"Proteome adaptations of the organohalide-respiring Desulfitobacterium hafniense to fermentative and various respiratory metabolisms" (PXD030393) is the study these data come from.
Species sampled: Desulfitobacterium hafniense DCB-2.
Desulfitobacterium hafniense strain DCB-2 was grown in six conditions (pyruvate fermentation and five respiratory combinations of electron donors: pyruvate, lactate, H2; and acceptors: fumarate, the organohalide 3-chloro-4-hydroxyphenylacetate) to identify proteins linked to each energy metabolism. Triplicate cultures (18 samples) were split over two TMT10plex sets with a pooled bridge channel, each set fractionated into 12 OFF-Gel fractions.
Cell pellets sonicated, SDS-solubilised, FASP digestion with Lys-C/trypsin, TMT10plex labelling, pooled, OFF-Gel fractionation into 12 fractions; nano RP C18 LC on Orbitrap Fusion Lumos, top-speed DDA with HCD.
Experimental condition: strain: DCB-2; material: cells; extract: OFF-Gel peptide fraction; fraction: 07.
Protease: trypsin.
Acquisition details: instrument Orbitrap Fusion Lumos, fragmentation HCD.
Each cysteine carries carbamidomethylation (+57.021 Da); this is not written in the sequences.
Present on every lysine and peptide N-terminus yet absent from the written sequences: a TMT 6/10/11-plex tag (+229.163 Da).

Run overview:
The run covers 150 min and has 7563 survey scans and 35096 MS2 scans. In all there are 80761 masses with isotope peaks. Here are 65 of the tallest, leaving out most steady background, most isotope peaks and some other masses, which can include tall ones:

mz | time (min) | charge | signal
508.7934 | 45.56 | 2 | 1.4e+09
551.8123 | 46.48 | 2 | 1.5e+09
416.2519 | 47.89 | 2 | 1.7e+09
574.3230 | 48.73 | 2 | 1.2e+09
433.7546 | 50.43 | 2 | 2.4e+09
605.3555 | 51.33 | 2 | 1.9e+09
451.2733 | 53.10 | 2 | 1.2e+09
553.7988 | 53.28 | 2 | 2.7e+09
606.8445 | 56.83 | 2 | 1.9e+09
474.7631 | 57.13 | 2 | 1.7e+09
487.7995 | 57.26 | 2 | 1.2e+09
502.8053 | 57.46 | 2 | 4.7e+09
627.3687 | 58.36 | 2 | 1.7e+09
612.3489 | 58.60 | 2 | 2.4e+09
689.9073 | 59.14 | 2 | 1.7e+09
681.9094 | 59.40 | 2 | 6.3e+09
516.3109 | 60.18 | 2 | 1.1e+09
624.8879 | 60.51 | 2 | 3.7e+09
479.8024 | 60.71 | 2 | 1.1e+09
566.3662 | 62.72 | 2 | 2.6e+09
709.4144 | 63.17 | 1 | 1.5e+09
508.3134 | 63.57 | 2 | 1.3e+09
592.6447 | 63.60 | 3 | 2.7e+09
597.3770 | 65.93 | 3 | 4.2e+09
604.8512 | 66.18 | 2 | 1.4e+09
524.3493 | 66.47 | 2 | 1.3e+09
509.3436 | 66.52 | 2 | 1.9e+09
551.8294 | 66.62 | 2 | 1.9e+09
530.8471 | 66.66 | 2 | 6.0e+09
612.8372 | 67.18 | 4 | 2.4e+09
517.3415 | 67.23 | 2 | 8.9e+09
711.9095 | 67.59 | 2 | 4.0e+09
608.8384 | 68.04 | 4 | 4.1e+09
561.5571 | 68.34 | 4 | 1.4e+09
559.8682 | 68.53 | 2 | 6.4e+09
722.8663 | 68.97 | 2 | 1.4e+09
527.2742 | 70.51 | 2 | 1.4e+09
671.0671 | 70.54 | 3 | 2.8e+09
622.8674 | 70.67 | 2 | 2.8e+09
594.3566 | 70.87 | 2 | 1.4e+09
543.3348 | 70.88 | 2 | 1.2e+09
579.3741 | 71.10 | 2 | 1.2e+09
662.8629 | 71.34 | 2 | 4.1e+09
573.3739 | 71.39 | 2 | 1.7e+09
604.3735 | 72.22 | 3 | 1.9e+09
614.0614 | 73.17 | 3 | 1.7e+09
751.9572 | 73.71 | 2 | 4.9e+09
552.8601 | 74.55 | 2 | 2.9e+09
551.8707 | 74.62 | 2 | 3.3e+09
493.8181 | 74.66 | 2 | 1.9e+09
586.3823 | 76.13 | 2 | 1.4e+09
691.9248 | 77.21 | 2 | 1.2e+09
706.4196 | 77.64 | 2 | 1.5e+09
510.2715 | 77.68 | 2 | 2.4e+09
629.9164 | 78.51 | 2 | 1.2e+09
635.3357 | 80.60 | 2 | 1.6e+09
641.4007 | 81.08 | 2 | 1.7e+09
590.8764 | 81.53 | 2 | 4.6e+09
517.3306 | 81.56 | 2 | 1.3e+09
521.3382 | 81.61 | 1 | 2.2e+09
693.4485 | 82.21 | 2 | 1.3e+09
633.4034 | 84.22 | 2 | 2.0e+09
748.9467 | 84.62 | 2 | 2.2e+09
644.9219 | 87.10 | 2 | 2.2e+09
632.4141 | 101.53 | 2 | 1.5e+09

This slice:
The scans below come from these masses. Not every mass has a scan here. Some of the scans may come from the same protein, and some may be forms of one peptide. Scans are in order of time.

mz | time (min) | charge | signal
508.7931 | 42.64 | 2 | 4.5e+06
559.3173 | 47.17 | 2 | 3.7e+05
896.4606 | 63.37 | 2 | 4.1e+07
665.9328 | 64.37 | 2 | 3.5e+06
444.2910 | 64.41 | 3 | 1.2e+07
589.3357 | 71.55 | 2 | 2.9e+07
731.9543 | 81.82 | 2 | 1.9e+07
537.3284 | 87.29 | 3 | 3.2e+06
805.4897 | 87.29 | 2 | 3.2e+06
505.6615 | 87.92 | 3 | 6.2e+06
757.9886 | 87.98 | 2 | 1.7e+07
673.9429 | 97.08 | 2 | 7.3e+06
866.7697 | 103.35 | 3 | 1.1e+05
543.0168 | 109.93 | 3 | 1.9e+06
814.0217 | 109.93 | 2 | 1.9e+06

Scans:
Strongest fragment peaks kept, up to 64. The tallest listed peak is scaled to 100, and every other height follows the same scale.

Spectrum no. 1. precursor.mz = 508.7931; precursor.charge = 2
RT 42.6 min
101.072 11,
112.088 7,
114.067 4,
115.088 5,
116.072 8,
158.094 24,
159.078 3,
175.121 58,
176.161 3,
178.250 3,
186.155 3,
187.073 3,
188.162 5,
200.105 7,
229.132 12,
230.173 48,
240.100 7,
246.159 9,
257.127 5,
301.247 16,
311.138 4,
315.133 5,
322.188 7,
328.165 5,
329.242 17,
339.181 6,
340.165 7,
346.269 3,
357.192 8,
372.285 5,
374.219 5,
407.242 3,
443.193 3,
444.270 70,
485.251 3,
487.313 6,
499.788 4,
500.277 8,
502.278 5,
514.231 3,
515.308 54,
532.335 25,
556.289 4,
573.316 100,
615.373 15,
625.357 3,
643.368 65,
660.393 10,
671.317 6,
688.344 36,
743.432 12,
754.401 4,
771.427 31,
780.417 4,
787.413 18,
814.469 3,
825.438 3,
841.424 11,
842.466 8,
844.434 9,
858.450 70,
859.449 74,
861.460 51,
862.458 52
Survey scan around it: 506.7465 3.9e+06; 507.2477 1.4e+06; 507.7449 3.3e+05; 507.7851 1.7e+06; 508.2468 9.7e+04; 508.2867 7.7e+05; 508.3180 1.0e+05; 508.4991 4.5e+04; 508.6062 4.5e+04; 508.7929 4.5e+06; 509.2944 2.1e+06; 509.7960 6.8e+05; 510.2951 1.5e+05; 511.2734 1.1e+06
Peptide: VDAQQAR, very high
Protein: DNA topoisomerase 1 (topA, B8FRH3)
What each peak is:
ion	m/z
y1	175.121
y2	246.159
y3	374.219
y4	502.278
y5	573.316
y6	688.344
b1	329.242
b2	444.270
b3	515.308
b4	643.368
b5	771.427
b6	842.466
y1-NH3	158.094
y2-NH3	229.132
y3-NH3	357.192
y4-NH3	485.251
y5-NH3	556.289
y6-NH3	671.317
b4-H2O	625.357
b5-NH3	754.401
b6-NH3	825.438
a1	301.247
a3	487.313
a4	615.373
a5	743.432
a6	814.469
precursor-H2O(2+)	499.788
precursor-NH3(2+)	500.277
internal DA-CO	159.078
internal DA	187.073
internal AQ	200.105
internal QQ	257.127
internal DAQ	315.133
internal AQQ	328.165
internal DAQQ	443.193
imm. Q	101.072
imm. R-NH3	112.088
cleaved tag	230.173

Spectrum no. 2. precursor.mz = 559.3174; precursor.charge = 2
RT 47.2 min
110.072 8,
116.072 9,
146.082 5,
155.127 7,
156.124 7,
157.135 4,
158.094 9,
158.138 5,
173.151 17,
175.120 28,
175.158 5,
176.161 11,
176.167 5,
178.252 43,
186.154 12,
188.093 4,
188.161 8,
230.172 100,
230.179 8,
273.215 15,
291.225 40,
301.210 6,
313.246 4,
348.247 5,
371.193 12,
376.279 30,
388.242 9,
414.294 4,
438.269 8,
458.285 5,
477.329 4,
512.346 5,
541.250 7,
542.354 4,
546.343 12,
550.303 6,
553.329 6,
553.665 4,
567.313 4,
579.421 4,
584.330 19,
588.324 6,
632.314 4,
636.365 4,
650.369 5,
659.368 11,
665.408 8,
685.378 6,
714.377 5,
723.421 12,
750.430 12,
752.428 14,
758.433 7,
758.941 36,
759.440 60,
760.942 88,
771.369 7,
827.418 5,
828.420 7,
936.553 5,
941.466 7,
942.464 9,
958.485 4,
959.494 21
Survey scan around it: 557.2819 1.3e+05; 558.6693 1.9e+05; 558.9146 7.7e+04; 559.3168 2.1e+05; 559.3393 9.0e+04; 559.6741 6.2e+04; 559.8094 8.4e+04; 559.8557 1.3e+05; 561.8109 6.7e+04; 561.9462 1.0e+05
Peptide: no confident match

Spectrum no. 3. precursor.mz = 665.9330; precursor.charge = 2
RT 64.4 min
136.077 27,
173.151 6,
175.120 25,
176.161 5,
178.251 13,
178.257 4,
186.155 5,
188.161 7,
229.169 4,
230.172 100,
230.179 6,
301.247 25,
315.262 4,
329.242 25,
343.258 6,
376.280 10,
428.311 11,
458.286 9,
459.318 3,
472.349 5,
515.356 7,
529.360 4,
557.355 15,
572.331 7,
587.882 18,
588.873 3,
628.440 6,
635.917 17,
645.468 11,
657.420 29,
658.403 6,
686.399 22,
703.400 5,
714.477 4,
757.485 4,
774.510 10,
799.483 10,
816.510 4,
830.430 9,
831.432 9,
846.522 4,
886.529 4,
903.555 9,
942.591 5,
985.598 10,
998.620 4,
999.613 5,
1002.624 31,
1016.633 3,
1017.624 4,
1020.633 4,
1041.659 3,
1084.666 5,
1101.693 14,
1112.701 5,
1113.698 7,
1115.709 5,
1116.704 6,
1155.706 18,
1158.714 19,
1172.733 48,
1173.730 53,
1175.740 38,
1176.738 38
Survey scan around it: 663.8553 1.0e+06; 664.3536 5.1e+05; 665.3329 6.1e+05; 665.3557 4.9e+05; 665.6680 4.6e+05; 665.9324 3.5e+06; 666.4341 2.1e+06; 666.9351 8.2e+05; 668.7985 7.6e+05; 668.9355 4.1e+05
Peptide: VVEEIKR, very high
Protein: N-acetylmuramoyl-L-alanine amidase (Dhaf_2674, B8FW88)
What each peak is:
ion	m/z
y1	175.120
y3	645.468
y4	774.510
y5	903.555
y6	1002.624
b1	329.242
b2	428.311
b3	557.355
b4	686.399
b5	799.483
y2-NH3	515.356
y3-NH3	628.440
y4-NH3	757.485
y5-NH3	886.529
y6-NH3	985.598
a1	301.247
a3	529.360
a4	658.403
precursor-NH3(2+)	657.420
cleaved tag	230.172

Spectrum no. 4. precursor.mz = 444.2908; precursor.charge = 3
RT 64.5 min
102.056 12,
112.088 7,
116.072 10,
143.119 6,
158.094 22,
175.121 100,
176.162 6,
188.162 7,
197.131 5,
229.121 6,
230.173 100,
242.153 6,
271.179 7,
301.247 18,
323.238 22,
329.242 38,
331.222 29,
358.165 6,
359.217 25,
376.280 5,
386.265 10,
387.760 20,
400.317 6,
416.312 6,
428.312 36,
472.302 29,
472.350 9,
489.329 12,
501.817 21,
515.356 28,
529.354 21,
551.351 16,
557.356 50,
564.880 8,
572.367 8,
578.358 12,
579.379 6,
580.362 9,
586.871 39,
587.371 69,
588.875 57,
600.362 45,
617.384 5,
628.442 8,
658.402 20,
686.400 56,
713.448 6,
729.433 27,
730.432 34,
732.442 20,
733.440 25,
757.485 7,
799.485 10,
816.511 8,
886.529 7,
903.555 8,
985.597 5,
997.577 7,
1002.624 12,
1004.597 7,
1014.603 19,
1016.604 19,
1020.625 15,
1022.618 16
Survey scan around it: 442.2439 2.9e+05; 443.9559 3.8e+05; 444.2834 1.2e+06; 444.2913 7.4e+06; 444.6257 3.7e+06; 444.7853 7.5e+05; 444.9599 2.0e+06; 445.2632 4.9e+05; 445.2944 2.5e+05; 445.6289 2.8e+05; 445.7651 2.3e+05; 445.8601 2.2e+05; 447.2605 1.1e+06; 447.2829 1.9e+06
Same neutral mass as scan 3, at another charge and at about the same time. The peaks in common include that scan's b1, b2, b3, b4, b5, y1, y5 and y6.
Peptide: VVEEIKR, very high
Protein: N-acetylmuramoyl-L-alanine amidase (Dhaf_2674, B8FW88)
What each peak is:
ion	m/z
y1	175.121
y3(2+)	323.238
y4(2+)	387.760
y5	903.555
y6	1002.624
y6(2+)	501.817
b1	329.242
b2	428.312
b3	557.356
b4	686.400
b5	799.485
y1-NH3	158.094
y2-NH3	515.356
y3-NH3	628.442
y4-NH3	757.485
y5-NH3	886.529
y6-NH3	985.597
a1	301.247
a2	400.317
a4	658.402
internal VEE	358.165
imm. E	102.056
imm. R-NH3	112.088
cleaved tag	230.173

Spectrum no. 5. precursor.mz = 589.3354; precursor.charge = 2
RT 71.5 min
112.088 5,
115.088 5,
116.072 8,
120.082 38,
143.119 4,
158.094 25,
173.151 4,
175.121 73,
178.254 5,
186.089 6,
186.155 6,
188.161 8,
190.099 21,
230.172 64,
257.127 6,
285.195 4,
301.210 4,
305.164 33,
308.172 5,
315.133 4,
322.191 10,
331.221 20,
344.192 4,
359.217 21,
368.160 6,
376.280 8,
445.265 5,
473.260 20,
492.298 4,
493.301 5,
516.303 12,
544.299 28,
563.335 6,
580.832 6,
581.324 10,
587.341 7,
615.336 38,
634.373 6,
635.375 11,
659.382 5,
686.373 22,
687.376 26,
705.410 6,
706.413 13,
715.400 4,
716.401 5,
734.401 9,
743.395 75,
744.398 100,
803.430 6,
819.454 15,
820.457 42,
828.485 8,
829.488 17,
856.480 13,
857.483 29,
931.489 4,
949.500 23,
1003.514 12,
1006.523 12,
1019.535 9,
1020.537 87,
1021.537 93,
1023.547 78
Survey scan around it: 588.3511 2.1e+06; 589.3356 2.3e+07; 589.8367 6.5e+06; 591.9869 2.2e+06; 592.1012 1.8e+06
Peptide: ENAAAGIFR, very high
Protein: N-acetylmuramoyl-L-alanine amidase (Dhaf_2674, B8FW88)
What each peak is:
ion	m/z
y1	175.121
y2	322.191
y4	492.298
y5	563.335
y6	634.373
y7	705.410
y8	819.454
b1	359.217
b2	473.260
b3	544.299
b4	615.336
b5	686.373
b6	743.395
b7	856.480
y1-NH3	158.094
y2-NH3	305.164
a1	331.221
a2	445.265
a3	516.303
a4	587.341
a6	715.400
a7	828.485
internal NAA	257.127
imm. R-NH3	112.088
imm. F	120.082
cleaved tag	230.172

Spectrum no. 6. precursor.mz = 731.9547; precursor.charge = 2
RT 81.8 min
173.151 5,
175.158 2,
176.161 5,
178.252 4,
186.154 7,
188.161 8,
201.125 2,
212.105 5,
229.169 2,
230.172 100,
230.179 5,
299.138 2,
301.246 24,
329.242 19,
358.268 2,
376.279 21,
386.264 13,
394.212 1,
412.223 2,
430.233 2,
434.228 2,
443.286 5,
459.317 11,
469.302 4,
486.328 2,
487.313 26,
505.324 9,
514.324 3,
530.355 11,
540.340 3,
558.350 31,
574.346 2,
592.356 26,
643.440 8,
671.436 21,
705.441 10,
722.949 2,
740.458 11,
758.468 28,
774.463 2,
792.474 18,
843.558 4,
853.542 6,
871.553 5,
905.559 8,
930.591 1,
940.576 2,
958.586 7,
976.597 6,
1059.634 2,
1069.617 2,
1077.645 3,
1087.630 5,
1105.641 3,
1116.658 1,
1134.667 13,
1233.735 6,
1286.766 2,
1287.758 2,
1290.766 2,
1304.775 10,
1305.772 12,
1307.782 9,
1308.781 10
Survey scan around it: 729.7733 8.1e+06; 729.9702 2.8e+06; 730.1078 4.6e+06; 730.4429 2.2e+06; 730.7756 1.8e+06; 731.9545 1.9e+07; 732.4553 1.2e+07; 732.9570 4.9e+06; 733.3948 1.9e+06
Peptide: VGTALSISEK, very high
Protein: N-acetylmuramoyl-L-alanine amidase (Dhaf_2674, B8FW88)
What each peak is:
ion	m/z
y1	376.279
y2	505.324
y3	592.356
y4	705.441
y5	792.474
y6	905.559
y7	976.597
y8	1077.645
y9	1134.667
b1	329.242
b2	386.264
b3	487.313
b4	558.350
b5	671.436
b6	758.468
b7	871.553
b8	958.586
b9	1087.630
y3-H2O	574.346
y5-H2O	774.463
y8-H2O	1059.634
y9-H2O	1116.658
b3-H2O	469.302
b4-H2O	540.340
b6-H2O	740.458
b7-H2O	853.542
b8-H2O	940.576
b9-H2O	1069.617
a1	301.246
a2	358.268
a3	459.317
a4	530.355
a5	643.440
a7	843.558
a8	930.591
precursor-H2O(2+)	722.949
internal LS	201.125
cleaved tag	230.172

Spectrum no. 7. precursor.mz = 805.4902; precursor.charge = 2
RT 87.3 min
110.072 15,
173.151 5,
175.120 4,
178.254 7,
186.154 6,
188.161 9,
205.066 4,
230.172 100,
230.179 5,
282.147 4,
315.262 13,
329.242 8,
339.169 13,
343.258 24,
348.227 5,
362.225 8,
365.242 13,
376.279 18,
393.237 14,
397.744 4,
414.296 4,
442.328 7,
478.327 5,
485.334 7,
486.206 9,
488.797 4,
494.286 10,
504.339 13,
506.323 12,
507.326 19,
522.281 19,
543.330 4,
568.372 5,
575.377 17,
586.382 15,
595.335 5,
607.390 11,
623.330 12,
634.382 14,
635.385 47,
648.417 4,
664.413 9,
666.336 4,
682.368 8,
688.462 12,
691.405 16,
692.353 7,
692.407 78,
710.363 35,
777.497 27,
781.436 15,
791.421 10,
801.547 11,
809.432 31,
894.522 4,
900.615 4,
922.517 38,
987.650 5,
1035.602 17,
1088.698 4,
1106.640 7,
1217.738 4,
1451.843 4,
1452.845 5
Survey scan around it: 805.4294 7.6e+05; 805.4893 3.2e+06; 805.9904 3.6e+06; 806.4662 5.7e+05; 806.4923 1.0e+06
Peptide: YETSVLLAQK, very high
Protein: N-acetylmuramoyl-L-alanine amidase (Dhaf_2674, B8FW88)
What each peak is:
ion	m/z
y1	376.279
y2	504.339
y3	575.377
y4	688.462
y5	801.547
y6	900.615
y7	987.650
y8	1088.698
y9	1217.738
b1	393.237
b2	522.281
b3	623.330
b4	710.363
b5	809.432
b6	922.517
b7	1035.602
b8	1106.640
b4-H2O	692.353
b5-H2O	791.421
a1	365.242
a2	494.286
a3	595.335
a4	682.368
a5	781.436
a6	894.522
cleaved tag	230.172

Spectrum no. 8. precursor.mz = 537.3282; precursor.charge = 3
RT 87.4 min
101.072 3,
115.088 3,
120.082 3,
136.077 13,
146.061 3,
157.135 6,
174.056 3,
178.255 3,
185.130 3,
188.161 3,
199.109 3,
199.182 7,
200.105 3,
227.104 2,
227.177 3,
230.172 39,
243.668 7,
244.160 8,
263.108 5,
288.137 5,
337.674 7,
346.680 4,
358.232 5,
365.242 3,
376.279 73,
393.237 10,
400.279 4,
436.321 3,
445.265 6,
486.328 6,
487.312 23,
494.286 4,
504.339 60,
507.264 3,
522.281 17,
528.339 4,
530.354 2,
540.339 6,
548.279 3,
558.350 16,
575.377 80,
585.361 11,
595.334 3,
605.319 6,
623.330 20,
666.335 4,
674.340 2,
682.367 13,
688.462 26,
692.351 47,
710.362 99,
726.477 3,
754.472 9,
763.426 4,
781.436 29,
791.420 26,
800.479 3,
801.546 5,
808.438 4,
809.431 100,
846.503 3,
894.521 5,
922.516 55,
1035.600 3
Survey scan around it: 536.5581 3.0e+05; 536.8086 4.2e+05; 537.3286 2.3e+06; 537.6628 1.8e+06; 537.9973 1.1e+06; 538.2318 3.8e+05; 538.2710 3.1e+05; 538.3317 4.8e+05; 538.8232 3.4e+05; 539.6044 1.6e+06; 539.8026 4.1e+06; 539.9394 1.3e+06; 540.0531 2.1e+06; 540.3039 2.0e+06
The same neutral mass as scan 7, in a different charge state and at about the same time. Shared peaks include scan 7's b5, b6, b7, y1, y2, y3, y4 and y5.
Peptide: YETSVLLAQK, very high
Protein: N-acetylmuramoyl-L-alanine amidase (Dhaf_2674, B8FW88)
What each peak is:
ion	m/z
y1	376.279
y2	504.339
y3	575.377
y4	688.462
y5	801.546
b1	393.237
b2	522.281
b3	623.330
b4	710.362
b5	809.431
b6	922.516
b7	1035.600
y2-H2O	486.328
y2-NH3	487.312
y2-NH3(2+)	244.160
y3-NH3	558.350
b3-H2O	605.319
b4-H2O	692.351
b5-H2O	791.420
a1	365.242
a2	494.286
a3	595.334
a4	682.367
a5	781.436
a6	894.521
internal LA-CO	157.135
internal LA	185.130
internal LL-CO	199.182
internal AQ	200.105
internal LL	227.177
imm. Q	101.072
imm. Y	136.077
cleaved tag	230.172

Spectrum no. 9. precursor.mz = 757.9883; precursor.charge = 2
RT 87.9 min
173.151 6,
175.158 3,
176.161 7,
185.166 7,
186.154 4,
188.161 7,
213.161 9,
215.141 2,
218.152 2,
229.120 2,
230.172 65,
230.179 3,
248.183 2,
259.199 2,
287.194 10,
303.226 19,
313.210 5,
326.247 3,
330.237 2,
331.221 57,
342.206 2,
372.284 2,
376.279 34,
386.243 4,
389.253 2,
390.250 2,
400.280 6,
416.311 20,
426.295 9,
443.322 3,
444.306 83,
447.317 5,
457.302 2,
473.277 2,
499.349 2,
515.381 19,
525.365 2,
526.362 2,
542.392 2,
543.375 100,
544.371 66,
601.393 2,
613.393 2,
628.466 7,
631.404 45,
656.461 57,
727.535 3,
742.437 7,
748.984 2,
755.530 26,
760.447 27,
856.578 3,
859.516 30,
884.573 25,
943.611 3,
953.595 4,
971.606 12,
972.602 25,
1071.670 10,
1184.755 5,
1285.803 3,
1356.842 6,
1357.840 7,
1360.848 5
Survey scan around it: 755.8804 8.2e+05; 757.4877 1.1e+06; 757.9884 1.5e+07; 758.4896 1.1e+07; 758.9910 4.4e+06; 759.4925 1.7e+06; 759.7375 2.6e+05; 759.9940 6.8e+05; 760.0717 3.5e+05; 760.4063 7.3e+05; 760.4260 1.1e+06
Peptide: TLVIVESPAK, very high
Protein: DNA topoisomerase 1 (topA, B8FRH3)
What each peak is:
ion	m/z
y1	376.279
y2	447.317
y3	544.371
y4	631.404
y5	760.447
y6	859.516
y7	972.602
y8	1071.670
y9	1184.755
b1	331.221
b2	444.306
b3	543.375
b4	656.461
b5	755.530
b6	884.573
b7	971.606
y3-H2O	526.362
y4-H2O	613.393
y5-H2O	742.437
b2-H2O	426.295
b3-H2O	525.365
b7-H2O	953.595
a1	303.226
a2	416.311
a3	515.381
a4	628.466
a5	727.535
a6	856.578
a7	943.611
precursor-H2O(2+)	748.984
internal LV-CO	185.166
internal LV	213.161
internal VE	229.120
internal LVI	326.247
internal IVE	342.206
cleaved tag	230.172

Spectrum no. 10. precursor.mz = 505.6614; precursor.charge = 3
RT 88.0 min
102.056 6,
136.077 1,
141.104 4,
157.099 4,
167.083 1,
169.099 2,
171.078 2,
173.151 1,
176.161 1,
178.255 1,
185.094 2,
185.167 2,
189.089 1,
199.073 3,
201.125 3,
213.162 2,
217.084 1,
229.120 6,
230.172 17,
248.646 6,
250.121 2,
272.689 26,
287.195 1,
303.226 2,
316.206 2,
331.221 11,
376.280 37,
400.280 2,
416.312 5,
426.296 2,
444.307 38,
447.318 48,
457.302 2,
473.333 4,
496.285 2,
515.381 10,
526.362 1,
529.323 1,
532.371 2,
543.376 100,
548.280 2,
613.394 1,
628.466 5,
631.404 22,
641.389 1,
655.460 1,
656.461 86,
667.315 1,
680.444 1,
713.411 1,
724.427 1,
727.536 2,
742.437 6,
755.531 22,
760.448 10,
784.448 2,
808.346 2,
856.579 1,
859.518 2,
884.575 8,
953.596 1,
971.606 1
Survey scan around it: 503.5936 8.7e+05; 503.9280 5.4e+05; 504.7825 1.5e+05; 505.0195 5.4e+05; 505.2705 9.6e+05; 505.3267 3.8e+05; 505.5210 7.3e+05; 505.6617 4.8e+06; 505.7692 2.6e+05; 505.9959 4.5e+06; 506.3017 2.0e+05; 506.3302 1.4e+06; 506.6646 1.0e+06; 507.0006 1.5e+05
Same neutral mass as scan 9, in a different charge state and at about the same time. Shared peaks include that scan's b5, b6, b7, y1, y2, y4, y5 and y6.
Peptide: TLVIVESPAK, very high
Protein: DNA topoisomerase 1 (topA, B8FRH3)
What each peak is:
ion	m/z
y1	376.280
y2	447.318
y3(2+)	272.689
y4	631.404
y4(2+)	316.206
y5	760.448
y6	859.518
b1	331.221
b2	444.307
b3	543.376
b4	656.461
b5	755.531
b6	884.575
b7	971.606
y3-H2O	526.362
y4-H2O	613.394
y5-H2O	742.437
b2-H2O	426.296
b7-H2O	953.596
a1	303.226
a2	416.312
a3	515.381
a4	628.466
a5	727.536
a6	856.579
internal PA-CO	141.104
internal SP-CO	157.099
internal SP-H2O	167.083
internal PA	169.099
internal SP	185.094
internal LV-CO	185.167
internal ES-CO	189.089
internal ES-H2O	199.073
internal VE-CO	201.125
internal LV	213.162
internal ES	217.084
internal VE	229.120
imm. E	102.056
cleaved tag	230.172

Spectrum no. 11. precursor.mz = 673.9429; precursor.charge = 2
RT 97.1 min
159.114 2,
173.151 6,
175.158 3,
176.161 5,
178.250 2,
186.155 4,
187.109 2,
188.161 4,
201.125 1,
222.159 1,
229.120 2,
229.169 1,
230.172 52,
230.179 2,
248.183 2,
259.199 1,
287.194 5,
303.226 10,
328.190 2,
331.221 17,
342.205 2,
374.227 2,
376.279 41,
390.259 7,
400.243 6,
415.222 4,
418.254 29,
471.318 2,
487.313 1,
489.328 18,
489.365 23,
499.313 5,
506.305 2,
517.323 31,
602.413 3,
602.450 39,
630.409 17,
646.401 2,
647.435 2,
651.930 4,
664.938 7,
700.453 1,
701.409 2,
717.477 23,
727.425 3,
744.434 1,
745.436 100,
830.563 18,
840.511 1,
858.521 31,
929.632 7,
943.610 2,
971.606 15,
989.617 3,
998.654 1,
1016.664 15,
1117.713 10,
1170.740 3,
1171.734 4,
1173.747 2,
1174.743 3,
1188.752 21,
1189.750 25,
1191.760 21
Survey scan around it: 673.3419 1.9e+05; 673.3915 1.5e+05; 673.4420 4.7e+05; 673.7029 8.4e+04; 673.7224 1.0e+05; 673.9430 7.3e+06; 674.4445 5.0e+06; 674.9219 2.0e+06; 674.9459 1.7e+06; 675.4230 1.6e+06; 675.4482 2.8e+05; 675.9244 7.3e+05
Peptide: TSVIDIIK, very high
Protein: N-acetylmuramoyl-L-alanine amidase (Dhaf_2674, B8FW88)
What each peak is:
ion	m/z
y1	376.279
y2	489.365
y3	602.450
y4	717.477
y5	830.563
y6	929.632
y7	1016.664
b1	331.221
b2	418.254
b3	517.323
b4	630.409
b5	745.436
b6	858.521
b7	971.606
y4-NH3	700.453
y7-H2O	998.654
b2-H2O	400.243
b3-H2O	499.313
b5-H2O	727.425
b6-H2O	840.511
a1	303.226
a2	390.259
a3	489.328
a4	602.413
a7	943.610
precursor-H2O(2+)	664.938
internal SV-CO	159.114
internal SV	187.109
internal ID-CO	201.125
internal ID	229.120
internal VID	328.190
internal IDI	342.205
internal SVID	415.222
cleaved tag	230.172

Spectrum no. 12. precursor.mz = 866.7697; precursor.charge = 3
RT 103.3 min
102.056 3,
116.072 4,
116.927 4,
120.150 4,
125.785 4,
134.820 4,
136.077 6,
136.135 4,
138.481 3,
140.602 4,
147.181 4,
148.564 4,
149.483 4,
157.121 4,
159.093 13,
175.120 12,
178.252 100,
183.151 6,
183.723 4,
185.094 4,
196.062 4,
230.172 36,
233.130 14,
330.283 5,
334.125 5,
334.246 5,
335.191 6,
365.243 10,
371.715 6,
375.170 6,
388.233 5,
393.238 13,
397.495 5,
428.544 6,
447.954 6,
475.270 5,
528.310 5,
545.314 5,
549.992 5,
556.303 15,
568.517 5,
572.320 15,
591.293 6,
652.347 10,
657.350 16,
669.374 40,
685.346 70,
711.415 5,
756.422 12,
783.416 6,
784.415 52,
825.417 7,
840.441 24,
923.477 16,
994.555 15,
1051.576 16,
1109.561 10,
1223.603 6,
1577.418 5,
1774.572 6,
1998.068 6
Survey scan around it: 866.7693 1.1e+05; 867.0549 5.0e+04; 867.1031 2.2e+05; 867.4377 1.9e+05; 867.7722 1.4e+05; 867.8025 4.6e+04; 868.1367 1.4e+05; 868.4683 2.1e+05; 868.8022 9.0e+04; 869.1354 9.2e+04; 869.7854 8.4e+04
Peptide: YYEVPLGPYNWM[Oxidation]GNPPSVNR, very high
Protein: Periplasmic binding protein (Dhaf_4265, B8FUK0)
What each peak is:
ion	m/z
y1	175.120
y3	388.233
y4	475.270
y5	572.320
y6	669.374
y6(2+)	335.191
y7	783.416
y8	840.441
b1	393.238
b2	556.303
b3	685.346
b4	784.415
b6	994.555
b7	1051.576
y6-NH3	652.347
y9-CH4SO	923.477
y10-CH4SO	1109.561
y11-CH4SO	1223.603
a1	365.243
a2	528.310
a3	657.350
a4	756.422
internal PS	185.094
internal WM[Oxidation]	334.125
internal PYN	375.170
imm. E	102.056
imm. Y	136.077
imm. W	159.093
cleaved tag	230.172

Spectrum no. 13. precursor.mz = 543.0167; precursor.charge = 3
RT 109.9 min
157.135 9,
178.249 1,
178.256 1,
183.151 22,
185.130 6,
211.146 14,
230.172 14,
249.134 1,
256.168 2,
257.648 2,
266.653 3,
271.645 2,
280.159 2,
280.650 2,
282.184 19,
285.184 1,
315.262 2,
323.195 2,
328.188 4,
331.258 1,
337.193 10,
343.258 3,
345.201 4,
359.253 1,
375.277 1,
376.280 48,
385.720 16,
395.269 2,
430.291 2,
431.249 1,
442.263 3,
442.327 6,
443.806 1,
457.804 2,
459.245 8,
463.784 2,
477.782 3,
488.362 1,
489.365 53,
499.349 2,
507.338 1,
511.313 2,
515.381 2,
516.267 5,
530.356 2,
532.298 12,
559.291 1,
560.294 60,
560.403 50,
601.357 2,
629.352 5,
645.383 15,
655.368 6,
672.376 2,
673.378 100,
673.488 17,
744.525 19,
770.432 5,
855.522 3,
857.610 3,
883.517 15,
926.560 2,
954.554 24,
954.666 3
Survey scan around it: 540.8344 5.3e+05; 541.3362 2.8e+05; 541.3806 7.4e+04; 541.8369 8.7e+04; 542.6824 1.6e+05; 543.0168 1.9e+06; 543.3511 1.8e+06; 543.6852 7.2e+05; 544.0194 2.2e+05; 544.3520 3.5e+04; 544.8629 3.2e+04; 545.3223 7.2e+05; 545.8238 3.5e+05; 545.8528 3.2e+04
Peptide: DNTLPIALALK, very high
Protein: N-acetylmuramoyl-L-alanine amidase (Dhaf_2674, B8FW88)
What each peak is:
ion	m/z
y1	376.280
y2	489.365
y3	560.403
y4	673.488
y5	744.525
y6	857.610
y7	954.666
b1	345.201
b2	459.245
b3	560.294
b4	673.378
b5	770.432
b6	883.517
b7	954.554
y1-NH3	359.253
b4-H2O	655.368
a2	431.249
a3	532.298
a4	645.383
a6	855.522
a7	926.560
internal IA-CO	157.135
internal LP-CO	183.151
internal IA	185.130
internal LP	211.146
internal ALA	256.168
internal PIA	282.184
internal LPIA	395.269
cleaved tag	230.172

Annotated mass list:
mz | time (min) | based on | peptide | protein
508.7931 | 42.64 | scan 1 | VDAQQAR | topA
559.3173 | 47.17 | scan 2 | unlabelled | -
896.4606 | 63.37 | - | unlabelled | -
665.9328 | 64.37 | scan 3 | VVEEIKR | N-acetylmuramoyl-L-alanine amidase (B8FW88)
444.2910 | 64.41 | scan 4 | VVEEIKR | N-acetylmuramoyl-L-alanine amidase (B8FW88)
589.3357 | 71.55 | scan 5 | ENAAAGIFR | N-acetylmuramoyl-L-alanine amidase (B8FW88)
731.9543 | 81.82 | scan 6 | VGTALSISEK | N-acetylmuramoyl-L-alanine amidase (B8FW88)
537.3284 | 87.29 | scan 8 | YETSVLLAQK | N-acetylmuramoyl-L-alanine amidase (B8FW88)
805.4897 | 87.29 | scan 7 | YETSVLLAQK | N-acetylmuramoyl-L-alanine amidase (B8FW88)
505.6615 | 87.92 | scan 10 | TLVIVESPAK | topA
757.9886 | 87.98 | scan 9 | TLVIVESPAK | topA
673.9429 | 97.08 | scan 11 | TSVIDIIK | N-acetylmuramoyl-L-alanine amidase (B8FW88)
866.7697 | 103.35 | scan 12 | YYEVPLGPYNWM[Oxidation]GNPPSVNR | Periplasmic binding protein (B8FUK0)
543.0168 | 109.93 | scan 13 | DNTLPIALALK | N-acetylmuramoyl-L-alanine amidase (B8FW88)
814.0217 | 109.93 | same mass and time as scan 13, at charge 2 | DNTLPIALALK | N-acetylmuramoyl-L-alanine amidase (B8FW88)

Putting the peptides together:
- Scans 1, 9 and 10: 2 peptides of DNA topoisomerase 1 (topA, B8FRH3). These scans cover residues 4-13 and 133-139 of its 696 residues.
- Scans 3, 4, 5, 6, 7, 8, 11 and 13: 6 peptides of N-acetylmuramoyl-L-alanine amidase (Dhaf_2674, B8FW88). These scans cover residues 40-49, 94-100, 141-150, 691-701, 787-794 and 839-847 of its 860 residues.